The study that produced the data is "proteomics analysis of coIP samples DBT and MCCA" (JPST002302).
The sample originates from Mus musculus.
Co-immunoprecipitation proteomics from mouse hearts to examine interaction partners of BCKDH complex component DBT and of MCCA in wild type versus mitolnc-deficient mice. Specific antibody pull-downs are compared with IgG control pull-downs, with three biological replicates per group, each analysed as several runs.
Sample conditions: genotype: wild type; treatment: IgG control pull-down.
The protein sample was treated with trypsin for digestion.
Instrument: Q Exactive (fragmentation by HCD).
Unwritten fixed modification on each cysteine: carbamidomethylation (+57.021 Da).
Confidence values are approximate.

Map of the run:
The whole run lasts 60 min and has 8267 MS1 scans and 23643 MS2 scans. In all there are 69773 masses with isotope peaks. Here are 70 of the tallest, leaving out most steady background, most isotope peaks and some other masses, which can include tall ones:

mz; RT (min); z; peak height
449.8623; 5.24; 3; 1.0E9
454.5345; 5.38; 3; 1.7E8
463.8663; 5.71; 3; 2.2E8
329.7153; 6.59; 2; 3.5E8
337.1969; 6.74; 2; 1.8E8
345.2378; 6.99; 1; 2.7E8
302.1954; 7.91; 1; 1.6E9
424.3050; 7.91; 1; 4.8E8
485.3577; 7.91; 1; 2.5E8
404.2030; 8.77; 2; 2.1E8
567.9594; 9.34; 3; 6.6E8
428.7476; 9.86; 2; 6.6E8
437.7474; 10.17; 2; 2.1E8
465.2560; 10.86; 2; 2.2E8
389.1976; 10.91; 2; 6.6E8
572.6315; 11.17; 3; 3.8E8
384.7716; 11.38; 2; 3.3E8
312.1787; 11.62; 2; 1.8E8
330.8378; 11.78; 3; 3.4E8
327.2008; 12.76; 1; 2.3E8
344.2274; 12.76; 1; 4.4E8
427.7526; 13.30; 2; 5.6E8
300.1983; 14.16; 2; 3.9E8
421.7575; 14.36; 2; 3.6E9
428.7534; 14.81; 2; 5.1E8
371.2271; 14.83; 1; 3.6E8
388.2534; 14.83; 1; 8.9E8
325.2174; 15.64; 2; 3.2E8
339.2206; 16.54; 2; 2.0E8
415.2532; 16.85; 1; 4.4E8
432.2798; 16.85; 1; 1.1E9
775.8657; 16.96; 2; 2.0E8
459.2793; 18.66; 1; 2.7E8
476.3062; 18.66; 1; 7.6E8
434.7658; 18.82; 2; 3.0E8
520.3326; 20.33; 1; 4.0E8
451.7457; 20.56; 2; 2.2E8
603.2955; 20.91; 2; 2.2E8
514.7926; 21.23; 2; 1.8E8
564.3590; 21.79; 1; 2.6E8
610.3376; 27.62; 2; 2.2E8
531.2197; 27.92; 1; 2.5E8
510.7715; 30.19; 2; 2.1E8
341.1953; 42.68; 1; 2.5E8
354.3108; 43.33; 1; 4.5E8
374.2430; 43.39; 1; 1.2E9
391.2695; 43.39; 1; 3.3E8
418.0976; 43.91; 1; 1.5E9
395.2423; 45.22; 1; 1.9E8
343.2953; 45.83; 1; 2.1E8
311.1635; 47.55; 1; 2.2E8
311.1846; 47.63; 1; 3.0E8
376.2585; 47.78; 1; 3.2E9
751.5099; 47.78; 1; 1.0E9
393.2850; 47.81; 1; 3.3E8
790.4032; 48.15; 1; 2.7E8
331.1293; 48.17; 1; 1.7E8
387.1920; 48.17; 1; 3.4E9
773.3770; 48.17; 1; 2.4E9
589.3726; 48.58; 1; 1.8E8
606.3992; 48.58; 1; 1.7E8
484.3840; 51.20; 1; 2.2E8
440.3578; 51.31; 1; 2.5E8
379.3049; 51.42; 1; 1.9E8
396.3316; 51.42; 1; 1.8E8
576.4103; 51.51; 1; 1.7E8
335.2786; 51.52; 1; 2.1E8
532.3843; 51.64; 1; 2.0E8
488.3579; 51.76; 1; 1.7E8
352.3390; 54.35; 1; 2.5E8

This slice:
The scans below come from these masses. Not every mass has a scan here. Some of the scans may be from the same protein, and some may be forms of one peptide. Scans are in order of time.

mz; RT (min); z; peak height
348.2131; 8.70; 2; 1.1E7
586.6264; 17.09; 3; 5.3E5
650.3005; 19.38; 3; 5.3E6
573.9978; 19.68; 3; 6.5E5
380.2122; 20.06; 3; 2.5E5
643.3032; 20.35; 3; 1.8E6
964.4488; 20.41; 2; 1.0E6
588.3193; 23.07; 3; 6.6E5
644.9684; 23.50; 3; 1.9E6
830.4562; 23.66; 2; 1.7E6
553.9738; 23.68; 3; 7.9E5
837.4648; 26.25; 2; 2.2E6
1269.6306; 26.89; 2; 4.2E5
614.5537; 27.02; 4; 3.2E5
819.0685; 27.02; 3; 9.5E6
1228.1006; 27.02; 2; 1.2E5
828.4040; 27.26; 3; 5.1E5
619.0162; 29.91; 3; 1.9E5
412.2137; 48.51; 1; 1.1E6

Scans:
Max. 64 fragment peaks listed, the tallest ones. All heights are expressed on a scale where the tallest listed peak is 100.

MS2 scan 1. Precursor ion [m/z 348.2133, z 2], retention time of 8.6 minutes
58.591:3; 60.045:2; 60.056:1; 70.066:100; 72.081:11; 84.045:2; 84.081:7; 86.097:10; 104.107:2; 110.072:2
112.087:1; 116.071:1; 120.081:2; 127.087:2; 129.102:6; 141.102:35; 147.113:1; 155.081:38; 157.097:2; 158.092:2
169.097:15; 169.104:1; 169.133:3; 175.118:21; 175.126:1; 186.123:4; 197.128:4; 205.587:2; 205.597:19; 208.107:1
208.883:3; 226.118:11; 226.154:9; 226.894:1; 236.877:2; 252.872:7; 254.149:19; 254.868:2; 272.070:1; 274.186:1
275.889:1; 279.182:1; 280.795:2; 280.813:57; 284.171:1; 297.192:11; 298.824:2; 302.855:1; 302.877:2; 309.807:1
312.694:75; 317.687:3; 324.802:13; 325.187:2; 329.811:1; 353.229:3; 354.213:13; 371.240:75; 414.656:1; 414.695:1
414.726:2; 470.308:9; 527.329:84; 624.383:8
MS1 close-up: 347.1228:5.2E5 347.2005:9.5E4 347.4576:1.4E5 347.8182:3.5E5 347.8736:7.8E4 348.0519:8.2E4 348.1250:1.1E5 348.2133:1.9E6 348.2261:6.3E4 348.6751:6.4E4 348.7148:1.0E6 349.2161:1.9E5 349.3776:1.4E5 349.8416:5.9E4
Rank 1: APGVPVR (confident)
Ion assignments: imm P 70.066, imm V 72.081, imm R-17 112.087, int. PG-28 127.087, int. GV-28 129.102, a2 141.102, int. PG 155.081, int. GV 157.097, y1-17 158.092, b2 169.097, int. VP-28 169.133, y1 175.118, int. VP 197.128, b3-18 208.107, b3 226.118, int. PGV 254.149, y2 274.186, a4 297.192, y6(2+) 312.694, b4 325.187, y3-18 353.229, y3-17 354.213, y3 371.240, y4 470.308, y5 527.329, y6 624.383

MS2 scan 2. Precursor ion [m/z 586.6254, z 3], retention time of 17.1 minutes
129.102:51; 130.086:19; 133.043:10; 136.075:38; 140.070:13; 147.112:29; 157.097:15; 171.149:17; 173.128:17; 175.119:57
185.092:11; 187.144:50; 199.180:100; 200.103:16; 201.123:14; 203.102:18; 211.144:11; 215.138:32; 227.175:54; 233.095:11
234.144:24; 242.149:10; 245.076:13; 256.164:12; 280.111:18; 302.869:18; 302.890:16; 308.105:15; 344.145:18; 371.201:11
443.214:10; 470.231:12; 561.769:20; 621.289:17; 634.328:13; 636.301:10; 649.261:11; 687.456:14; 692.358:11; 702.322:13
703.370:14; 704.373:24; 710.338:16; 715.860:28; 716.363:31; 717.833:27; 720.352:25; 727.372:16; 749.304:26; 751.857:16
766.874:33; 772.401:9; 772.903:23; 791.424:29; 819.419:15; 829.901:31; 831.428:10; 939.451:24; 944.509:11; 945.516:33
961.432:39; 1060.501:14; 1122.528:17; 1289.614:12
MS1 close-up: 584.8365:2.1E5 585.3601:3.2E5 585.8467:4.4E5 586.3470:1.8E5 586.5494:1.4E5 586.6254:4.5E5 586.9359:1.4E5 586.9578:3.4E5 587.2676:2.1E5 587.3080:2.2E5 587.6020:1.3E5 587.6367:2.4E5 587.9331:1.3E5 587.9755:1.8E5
Rank 1: VGVVDEVVPEDQVHSK with a sodium ion in place of a proton (+21.982 Da); the site is not settled (fairly confident)
Ion assignments: a2 129.102, y1-17 130.086, y1 147.112, b2 157.097, y2 234.144, b3 256.164, y3 371.201, y8(2+) 470.231, b6 621.289, y11-17(2+) 636.301, a7 692.358, y12(2+) 702.322, b7 720.352, y13(2+) 751.857, a8 791.424, b8 819.419, y15(2+) 829.901, y8 939.451

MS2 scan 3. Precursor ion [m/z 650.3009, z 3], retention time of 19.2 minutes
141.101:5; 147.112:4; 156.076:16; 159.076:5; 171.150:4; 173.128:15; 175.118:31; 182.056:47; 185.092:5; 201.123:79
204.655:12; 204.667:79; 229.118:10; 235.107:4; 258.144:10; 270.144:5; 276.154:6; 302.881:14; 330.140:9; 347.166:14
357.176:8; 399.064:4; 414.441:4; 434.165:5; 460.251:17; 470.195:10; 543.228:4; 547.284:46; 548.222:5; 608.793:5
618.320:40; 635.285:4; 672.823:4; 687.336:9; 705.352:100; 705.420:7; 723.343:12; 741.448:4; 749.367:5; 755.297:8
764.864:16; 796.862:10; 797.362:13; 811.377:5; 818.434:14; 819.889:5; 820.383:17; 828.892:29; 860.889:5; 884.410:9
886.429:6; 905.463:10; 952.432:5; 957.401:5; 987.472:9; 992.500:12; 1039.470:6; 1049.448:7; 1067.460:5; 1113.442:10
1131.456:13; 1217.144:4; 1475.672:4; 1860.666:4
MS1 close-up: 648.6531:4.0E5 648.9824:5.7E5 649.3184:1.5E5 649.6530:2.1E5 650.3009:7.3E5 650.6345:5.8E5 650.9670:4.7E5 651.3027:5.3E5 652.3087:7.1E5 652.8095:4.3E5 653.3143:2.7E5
Rank 1: none found

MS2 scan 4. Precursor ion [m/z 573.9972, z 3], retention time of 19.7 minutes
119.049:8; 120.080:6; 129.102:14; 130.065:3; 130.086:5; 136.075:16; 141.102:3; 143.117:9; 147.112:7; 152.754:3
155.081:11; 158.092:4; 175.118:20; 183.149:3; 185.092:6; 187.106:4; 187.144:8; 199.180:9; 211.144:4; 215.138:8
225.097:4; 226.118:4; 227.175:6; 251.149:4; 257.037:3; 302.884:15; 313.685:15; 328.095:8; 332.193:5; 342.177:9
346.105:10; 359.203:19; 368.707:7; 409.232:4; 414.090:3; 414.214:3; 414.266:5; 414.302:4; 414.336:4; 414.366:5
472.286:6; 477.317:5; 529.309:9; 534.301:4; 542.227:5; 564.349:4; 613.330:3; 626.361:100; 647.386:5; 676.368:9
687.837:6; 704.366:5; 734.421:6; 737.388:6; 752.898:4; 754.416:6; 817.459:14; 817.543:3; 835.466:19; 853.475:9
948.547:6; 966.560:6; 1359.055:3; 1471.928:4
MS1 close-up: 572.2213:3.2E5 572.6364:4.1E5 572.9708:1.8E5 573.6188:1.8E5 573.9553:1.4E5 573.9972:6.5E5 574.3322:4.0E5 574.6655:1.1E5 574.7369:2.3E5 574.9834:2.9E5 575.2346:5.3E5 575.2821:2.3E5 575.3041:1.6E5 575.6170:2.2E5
Rank 1: LLIHSTSTLQPGIPSR (leaning)
Ion assignments: int. PG 155.081, y1-17 158.092, y1 175.118, int. IP-28 183.149, int. PS 185.092, int. TL-28 187.144, a2 199.180, int. IP 211.144, int. TL 215.138, int. HS 225.097, int. QP 226.118, b2 227.175, int. IH 251.149, y6(2+) 313.685, y3-17 342.177, y3 359.203, y7-18(2+) 368.707, y4 472.286, b4 477.317, y5 529.309, b5 564.349, y12-18(2+) 613.330, y6 626.361, b6-18 647.386, b7-18 734.421, y7-17 737.388, y7 754.416, b8-18 835.466, b8 853.475, b9-18 948.547, b9 966.560

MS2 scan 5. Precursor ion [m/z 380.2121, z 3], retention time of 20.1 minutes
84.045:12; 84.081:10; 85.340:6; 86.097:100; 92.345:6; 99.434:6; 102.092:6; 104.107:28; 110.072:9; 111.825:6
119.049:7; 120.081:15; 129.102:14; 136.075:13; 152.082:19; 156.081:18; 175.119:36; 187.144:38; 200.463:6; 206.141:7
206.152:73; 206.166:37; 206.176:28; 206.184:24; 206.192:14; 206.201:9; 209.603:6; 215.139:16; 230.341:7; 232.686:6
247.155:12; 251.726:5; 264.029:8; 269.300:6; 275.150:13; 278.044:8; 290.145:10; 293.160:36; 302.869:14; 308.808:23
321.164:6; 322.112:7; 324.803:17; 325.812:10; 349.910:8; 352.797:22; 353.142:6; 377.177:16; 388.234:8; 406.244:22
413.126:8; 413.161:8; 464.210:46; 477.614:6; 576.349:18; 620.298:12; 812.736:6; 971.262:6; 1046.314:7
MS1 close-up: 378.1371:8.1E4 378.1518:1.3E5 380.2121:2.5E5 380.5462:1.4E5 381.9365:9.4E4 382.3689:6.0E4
Rank 1: (ac)-HLIIGVSSDR (leaning)
Ion assignments: imm L/I 86.097, imm H 110.072, a1 152.082, y1 175.119, b2-18 275.150, y2 290.145, b2 293.160, y3 377.177, b3-18 388.234, b3 406.244, y4 464.210, b5 576.349, y6 620.298

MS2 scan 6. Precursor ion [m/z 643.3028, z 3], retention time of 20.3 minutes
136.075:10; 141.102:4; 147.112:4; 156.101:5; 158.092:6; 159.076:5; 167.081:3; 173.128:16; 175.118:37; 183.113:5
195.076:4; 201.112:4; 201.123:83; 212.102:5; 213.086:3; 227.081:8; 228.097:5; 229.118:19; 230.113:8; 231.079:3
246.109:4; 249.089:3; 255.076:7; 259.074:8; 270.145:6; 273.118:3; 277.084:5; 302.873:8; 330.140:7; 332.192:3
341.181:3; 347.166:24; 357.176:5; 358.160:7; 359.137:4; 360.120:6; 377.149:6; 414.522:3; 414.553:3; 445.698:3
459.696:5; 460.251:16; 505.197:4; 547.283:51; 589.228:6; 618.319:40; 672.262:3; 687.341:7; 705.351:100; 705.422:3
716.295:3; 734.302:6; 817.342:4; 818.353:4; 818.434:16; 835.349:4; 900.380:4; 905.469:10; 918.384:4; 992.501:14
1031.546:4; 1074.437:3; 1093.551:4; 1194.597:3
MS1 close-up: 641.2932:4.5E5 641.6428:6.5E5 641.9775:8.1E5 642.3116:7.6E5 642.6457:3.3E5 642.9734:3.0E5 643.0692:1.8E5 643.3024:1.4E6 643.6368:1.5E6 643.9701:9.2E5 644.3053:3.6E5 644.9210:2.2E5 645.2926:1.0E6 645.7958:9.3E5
Rank 1: DIQ(deam)M(ox)TQTTSSLSASLGDR (fairly confident)
Ion assignments: y1-17 158.092, int. SA 159.076, y1 175.118, a2 201.123, int. TQ-18 212.102, int. SAS-18 228.097, b2 229.118, int. TQ 230.113, int. M(ox)T-18 231.079, int. SAS 246.109, int. M(ox)T 249.089, y2-17 273.118, int. Q(deam)M(ox) 277.084, y3-17 330.140, y3 347.166, b3 358.160, int. M(ox)TQ-18 359.137, int. M(ox)TQ 377.149, y4 460.251, b4 505.197, y5 547.283, y6 618.319, y7-18 687.341, y7 705.351, b6-18 716.295, b6 734.302, b7-18 817.342, y8 818.434, b7 835.349, y9 905.469, b8-18 918.384, y10 992.501, y11 1093.551, y12 1194.597

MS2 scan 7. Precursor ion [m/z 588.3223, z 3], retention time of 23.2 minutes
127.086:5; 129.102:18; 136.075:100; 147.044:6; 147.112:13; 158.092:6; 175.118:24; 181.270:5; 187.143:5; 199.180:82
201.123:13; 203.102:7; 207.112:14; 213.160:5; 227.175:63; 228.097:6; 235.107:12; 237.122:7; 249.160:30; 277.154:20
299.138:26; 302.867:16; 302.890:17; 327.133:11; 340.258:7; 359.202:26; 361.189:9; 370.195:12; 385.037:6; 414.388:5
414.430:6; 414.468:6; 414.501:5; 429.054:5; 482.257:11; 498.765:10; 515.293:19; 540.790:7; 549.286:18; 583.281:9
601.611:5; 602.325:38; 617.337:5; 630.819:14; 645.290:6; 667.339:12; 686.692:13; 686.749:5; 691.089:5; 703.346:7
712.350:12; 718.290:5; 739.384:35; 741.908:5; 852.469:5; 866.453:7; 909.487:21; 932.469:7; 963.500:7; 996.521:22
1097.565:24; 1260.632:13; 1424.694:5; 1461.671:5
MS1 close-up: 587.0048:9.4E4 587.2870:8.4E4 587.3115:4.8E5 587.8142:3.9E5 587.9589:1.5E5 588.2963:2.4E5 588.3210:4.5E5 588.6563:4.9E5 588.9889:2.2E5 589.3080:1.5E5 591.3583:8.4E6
Rank 1: LLIYYTSGLHSGVPSR (confident)
Ion assignments: imm Y 136.075, y1-17 158.092, y1 175.118, a2 199.180, b2 227.175, int. IY-28 249.160, int. IY 277.154, int. YY-28 299.138, int. YY 327.133, b3 340.258, y3 359.202, y7-18(2+) 361.189, y7(2+) 370.195, y10(2+) 498.765, y5 515.293, y11(2+) 549.286, y6 602.325, y12(2+) 630.819, y13-18(2+) 703.346, y13(2+) 712.350, y7 739.384, y8 852.469, y9 909.487, y10 996.521, y11 1097.565, y12 1260.632

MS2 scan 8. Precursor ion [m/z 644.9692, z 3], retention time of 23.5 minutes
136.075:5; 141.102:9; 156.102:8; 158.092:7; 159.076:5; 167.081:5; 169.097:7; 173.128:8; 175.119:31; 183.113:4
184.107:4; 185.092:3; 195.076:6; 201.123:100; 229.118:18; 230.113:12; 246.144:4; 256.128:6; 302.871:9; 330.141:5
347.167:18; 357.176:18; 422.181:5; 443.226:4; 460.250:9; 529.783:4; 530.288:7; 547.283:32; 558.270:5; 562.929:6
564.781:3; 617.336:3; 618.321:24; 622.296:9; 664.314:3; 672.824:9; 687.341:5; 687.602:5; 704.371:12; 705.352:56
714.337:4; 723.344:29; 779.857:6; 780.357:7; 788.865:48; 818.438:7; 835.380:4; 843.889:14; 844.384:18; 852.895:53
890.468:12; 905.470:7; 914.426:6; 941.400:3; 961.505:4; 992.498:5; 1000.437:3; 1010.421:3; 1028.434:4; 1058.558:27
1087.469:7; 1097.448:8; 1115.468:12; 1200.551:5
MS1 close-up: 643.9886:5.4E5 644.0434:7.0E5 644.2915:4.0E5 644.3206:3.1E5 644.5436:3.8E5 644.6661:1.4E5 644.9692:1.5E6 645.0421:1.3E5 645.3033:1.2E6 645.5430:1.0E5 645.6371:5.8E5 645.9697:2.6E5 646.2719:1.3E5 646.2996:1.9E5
Rank 1: no peptide assigned

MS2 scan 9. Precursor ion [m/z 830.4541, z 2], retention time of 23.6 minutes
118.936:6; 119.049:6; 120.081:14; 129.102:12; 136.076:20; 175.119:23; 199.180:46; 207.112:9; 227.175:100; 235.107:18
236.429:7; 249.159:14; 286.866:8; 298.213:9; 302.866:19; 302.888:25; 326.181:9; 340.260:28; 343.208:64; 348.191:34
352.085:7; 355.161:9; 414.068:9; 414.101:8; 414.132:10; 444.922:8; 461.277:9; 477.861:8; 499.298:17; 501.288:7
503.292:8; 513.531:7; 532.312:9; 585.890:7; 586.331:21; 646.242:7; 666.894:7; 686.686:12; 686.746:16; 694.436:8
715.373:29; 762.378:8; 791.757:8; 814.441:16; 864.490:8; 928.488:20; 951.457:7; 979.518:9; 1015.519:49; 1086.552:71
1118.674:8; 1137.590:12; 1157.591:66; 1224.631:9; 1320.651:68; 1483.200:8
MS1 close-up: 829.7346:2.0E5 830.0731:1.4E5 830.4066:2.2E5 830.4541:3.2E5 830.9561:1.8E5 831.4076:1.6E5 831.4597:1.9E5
Rank 1: LLIYAASNVESGVPAR (confident)
Ion assignments: imm Y 136.076, y1 175.119, a2 199.180, int. YA-28 207.112, b2 227.175, int. YA 235.107, y3-17 326.181, b3 340.260, y3 343.208, int. IYA 348.191, int. LIYA 461.277, y5 499.298, y6 586.331, y7 715.373, y8 814.441, y9 928.488, y10 1015.519, y11 1086.552, y12 1157.591, y13 1320.651

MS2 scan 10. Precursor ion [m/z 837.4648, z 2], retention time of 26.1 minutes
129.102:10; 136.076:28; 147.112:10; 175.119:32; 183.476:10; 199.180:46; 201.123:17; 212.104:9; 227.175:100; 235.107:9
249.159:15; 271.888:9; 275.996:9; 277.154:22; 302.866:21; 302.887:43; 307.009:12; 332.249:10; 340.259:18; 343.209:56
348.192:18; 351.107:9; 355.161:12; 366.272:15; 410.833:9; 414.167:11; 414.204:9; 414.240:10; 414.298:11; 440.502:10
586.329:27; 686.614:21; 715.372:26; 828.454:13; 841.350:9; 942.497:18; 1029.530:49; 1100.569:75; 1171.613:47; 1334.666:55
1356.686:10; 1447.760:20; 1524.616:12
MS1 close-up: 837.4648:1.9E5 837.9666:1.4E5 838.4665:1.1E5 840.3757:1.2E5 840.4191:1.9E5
Rank 1: LLIYAASNVE(me)SGVPAR (doubtful)
Ion assignments: imm Y 136.076, y1 175.119, a2 199.180, b2 227.175, int. YA 235.107, int. IY-28 249.159, int. IY 277.154, b3 340.259, y3 343.209, int. IYA 348.192, y6 586.329, y14-18(2+) 715.372, y8 828.454, y9 942.497, y10 1029.530, y11 1100.569, y12 1171.613, y13 1334.666, y14 1447.760

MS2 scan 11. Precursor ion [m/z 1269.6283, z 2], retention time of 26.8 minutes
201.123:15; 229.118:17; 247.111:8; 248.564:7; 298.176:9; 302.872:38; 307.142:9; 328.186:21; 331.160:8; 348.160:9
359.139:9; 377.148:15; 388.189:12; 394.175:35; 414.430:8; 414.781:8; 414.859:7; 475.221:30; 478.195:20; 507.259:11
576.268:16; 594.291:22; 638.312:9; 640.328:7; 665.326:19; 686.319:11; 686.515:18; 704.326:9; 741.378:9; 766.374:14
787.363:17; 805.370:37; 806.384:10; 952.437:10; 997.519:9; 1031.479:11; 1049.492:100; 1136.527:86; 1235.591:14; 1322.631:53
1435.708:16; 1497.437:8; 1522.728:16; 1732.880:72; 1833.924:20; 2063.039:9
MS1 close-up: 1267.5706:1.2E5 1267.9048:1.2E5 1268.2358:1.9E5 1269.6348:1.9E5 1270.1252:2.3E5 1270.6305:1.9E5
Rank 1: DIVM(ox)TQTAPSALVTPGESVSISCR isolated at M+3 (leaning)
Ion assignments: a2 201.123, b2 229.118, b3 328.186, b4 475.221, b5 576.268, b6-64 640.328, b6-18 686.319, b6 704.326, b7-64 741.378, b7-18 787.363, b7 805.370

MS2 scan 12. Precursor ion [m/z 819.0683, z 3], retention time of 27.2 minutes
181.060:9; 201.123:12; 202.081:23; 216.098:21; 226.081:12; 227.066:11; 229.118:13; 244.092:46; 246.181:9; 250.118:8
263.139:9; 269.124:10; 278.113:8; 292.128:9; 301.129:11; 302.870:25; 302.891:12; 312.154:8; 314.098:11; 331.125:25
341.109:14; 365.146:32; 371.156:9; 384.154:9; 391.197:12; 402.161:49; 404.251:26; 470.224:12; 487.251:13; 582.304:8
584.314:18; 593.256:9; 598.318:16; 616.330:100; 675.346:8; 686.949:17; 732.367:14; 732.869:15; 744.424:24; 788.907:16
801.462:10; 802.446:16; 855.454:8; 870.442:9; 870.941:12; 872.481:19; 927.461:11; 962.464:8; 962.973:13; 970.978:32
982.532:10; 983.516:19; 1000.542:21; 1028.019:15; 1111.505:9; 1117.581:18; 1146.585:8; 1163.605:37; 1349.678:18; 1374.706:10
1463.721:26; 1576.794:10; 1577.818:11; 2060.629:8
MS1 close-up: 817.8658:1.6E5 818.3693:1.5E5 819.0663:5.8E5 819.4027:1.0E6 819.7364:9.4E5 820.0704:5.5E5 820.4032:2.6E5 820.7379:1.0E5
Rank 1: ASQDISNYLNWYQQKPDGTVK (confident)
Ion assignments: int. IS 201.123, int. SN 202.081, int. SQ 216.098, int. DI 229.118, int. QD 244.092, y2 246.181, int. NY-28 250.118, b3-18 269.124, int. NY 278.113, int. YQ 292.128, int. NW 301.129, int. SQD 331.125, int. SNY 365.146, int. PDGT 371.156, b4-18 384.154, int. NYL 391.197, b4 402.161, y4 404.251, int. PDGTV 470.224, y10(2+) 582.304, y6-18 598.318, y6 616.330, y11(2+) 675.346, y12(2+) 732.367, y12(2+) 13C 732.869, y7 744.424, y13(2+) 788.907, y8-17 855.454, y14(2+) 870.442, y14(2+) 13C 870.941, y8 872.481, y15(2+) 927.461, y16-17(2+) 962.464, y16-17(2+) 13C 962.973, y16(2+) 970.978, y9-18 982.532, y9-17 983.516, y9 1000.542, y10-17 1146.585, y10 1163.605, y11 1349.678, y12 1463.721

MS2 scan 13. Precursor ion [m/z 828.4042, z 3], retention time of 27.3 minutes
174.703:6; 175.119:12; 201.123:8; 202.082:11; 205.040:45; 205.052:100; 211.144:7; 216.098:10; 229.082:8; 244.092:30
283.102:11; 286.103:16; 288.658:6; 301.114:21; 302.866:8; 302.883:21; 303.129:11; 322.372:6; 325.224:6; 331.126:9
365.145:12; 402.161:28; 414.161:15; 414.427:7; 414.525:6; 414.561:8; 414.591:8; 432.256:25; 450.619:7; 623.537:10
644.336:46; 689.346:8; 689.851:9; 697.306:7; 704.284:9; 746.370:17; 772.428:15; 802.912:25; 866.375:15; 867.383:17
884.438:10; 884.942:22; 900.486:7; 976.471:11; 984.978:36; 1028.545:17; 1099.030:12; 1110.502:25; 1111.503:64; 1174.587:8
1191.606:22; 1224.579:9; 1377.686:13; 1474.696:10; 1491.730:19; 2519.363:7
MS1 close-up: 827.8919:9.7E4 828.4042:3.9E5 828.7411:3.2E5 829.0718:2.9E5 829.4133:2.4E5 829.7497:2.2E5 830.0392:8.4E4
Relative to scan 12, this peptide measures about 28.01 Da heavier. Recurring here: scan 12's b4. Moved by the same mass: that scan's y4 to 432.256, y6 to 644.336, y7 to 772.428, y8 to 900.486, y9 to 1028.545.
Rank 1: ASQDISNYLNWYQQKPDGT(fo)VK (fairly confident)
Ion assignments: int. SQD 331.126, int. SNY 365.145, b4 402.161, y4 432.256, y6 644.336, y11(2+) 689.346, y11(2+) 13C 689.851, y12(2+) 746.370, y7 772.428, y13(2+) 802.912, y14(2+) 884.438, y14(2+) 13C 884.942, y8 900.486, y16-17(2+) 976.471, y16(2+) 984.978, y9 1028.545, y18(2+) 1099.030, b19-18(2+) 1110.502, y10-17 1174.587, y10 1191.606, y11 1377.686, y12-17 1474.696, y12 1491.730

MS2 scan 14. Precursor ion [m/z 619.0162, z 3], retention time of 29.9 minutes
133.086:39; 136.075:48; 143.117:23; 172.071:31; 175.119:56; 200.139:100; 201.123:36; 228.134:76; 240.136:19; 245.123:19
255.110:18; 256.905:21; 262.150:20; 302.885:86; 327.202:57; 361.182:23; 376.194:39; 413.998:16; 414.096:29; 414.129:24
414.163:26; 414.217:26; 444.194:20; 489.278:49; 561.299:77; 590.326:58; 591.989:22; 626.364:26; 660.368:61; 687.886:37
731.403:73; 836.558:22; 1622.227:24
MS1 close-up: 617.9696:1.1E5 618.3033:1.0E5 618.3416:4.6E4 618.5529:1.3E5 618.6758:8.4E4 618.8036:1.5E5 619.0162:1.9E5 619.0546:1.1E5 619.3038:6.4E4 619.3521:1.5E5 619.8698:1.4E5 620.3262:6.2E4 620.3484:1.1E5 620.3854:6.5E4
Rank 1: NIVLTQSPASLAVSLGQ(deam)R (fairly confident)
Ion assignments: y1 175.119, a2 200.139, int. SL 201.123, b2 228.134, b3 327.202, y3 361.182, y5 561.299, y6 660.368, y7 731.403

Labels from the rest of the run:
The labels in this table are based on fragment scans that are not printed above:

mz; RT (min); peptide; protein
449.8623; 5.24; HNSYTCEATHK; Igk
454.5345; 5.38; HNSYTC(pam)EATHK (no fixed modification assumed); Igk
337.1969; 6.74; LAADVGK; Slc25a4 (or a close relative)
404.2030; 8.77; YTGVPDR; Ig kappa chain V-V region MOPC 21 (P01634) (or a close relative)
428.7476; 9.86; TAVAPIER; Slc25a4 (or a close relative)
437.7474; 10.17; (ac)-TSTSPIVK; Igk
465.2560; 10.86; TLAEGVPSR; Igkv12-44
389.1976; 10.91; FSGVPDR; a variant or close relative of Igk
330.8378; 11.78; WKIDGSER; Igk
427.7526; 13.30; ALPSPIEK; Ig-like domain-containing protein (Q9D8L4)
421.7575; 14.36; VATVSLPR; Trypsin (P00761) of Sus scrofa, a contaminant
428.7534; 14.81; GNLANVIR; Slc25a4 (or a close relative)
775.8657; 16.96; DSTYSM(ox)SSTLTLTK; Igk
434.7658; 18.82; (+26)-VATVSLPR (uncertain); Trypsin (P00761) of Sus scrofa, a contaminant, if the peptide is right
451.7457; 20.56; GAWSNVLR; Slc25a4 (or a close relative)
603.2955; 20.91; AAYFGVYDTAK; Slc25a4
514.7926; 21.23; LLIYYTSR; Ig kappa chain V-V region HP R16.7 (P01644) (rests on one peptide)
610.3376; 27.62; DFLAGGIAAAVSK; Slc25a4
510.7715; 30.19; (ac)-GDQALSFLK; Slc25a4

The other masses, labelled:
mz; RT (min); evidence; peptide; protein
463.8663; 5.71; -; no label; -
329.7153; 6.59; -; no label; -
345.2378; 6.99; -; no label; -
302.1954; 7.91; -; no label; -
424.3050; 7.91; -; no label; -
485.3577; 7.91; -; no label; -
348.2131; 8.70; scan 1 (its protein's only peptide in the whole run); APGVPVR; Iglv2 (rests on one peptide)
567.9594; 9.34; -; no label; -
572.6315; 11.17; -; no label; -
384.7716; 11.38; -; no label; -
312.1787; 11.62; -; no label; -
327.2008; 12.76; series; probably an ethoxylated polymer, one of a series 44.026 Da apart in neutral mass; -
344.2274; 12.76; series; probably an ethoxylated polymer, one of a series 44.026 Da apart in neutral mass; -
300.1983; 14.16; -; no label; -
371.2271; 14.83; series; probably an ethoxylated polymer, one of a series 44.026 Da apart in neutral mass; -
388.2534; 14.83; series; probably an ethoxylated polymer, one of a series 44.026 Da apart in neutral mass; -
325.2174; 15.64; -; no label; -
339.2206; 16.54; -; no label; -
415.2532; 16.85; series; probably an ethoxylated polymer, one of a series 44.026 Da apart in neutral mass; -
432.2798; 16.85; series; probably an ethoxylated polymer, one of a series 44.026 Da apart in neutral mass; -
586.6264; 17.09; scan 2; VGVVDEVVPEDQVHSK with a sodium ion in place of a proton (+21.982 Da); the site is not settled; Eci1
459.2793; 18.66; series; probably an ethoxylated polymer, one of a series 44.026 Da apart in neutral mass; -
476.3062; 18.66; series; probably an ethoxylated polymer, one of a series 44.026 Da apart in neutral mass; -
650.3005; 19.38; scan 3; no label; -
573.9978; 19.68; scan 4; LLIHSTSTLQPGIPSR (uncertain); -
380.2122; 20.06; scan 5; (ac)-HLIIGVSSDR (uncertain); Atp5f1c, if the peptide is right
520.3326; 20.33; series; probably an ethoxylated polymer, one of a series 44.026 Da apart in neutral mass; -
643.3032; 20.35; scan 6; DIQ(deam)M(ox)TQTTSSLSASLGDR; MAb 31C6 light chain (A0A0B6VQ20)
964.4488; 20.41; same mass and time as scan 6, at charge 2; DIQ(deam)M(ox)TQTTSSLSASLGDR; MAb 31C6 light chain (A0A0B6VQ20)
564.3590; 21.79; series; probably an ethoxylated polymer, one of a series 44.026 Da apart in neutral mass; -
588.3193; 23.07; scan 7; LLIYYTSGLHSGVPSR; a variant or close relative of MAb 31C6 light chain (A0A0B6VQ20)
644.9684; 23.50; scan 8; no label; -
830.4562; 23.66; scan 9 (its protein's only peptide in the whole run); LLIYAASNVESGVPAR; Anti-myosin immunoglobulin light chain variable region (Q9JL80) (rests on one peptide)
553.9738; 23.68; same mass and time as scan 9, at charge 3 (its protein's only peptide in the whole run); LLIYAASNVESGVPAR; Anti-myosin immunoglobulin light chain variable region (Q9JL80) (rests on one peptide)
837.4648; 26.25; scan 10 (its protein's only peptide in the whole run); LLIYAASNVE(me)SGVPAR (only a guess); Anti-myosin immunoglobulin light chain variable region (Q9JL80), if the peptide is right (rests on one peptide)
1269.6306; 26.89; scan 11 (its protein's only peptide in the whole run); DIVM(ox)TQTAPSALVTPGESVSISCR isolated at M+3 (uncertain); Ig kappa chain V-II region 7S34.1 (P01630), if the peptide is right (rests on one peptide)
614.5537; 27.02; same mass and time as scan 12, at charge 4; ASQDISNYLNWYQQKPDGTVK; MAb 31C6 light chain (A0A0B6VQ20)
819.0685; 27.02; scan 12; ASQDISNYLNWYQQKPDGTVK; MAb 31C6 light chain (A0A0B6VQ20)
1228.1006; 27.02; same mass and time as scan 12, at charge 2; ASQDISNYLNWYQQKPDGTVK; MAb 31C6 light chain (A0A0B6VQ20)
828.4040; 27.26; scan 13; ASQDISNYLNWYQQKPDGT(fo)VK; MAb 31C6 light chain (A0A0B6VQ20)
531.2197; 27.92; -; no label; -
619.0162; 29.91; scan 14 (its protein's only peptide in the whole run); NIVLTQSPASLAVSLGQ(deam)R; Ig kappa chain V-III region ABPC 22/PC 9245 (P01662) (rests on one peptide)
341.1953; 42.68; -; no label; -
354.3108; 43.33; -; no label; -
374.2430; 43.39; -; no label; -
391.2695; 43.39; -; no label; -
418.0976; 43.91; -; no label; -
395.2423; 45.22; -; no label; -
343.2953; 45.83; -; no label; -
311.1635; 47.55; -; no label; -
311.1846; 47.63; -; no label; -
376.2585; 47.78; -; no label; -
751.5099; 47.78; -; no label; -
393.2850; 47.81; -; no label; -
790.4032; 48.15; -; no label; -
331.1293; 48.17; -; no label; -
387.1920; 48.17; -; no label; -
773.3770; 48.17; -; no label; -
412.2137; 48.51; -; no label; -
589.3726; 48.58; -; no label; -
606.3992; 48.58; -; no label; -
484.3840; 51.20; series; probably an ethoxylated polymer, one of a series 44.026 Da apart in neutral mass; -
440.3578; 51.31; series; probably an ethoxylated polymer, one of a series 44.026 Da apart in neutral mass; -
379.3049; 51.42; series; probably an ethoxylated polymer, one of a series 44.026 Da apart in neutral mass; -
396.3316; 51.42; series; probably an ethoxylated polymer, one of a series 44.026 Da apart in neutral mass; -
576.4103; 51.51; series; probably an ethoxylated polymer, one of a series 44.026 Da apart in neutral mass; -
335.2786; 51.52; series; probably an ethoxylated polymer, one of a series 44.026 Da apart in neutral mass; -
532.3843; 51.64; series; probably an ethoxylated polymer, one of a series 44.026 Da apart in neutral mass; -
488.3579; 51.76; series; probably an ethoxylated polymer, one of a series 44.026 Da apart in neutral mass; -
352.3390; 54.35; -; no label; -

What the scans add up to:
- Scans 6, 7, 12 and 13: 3 peptides of MAb 31C6 light chain (LC, A0A0B6VQ20) or of its close relatives.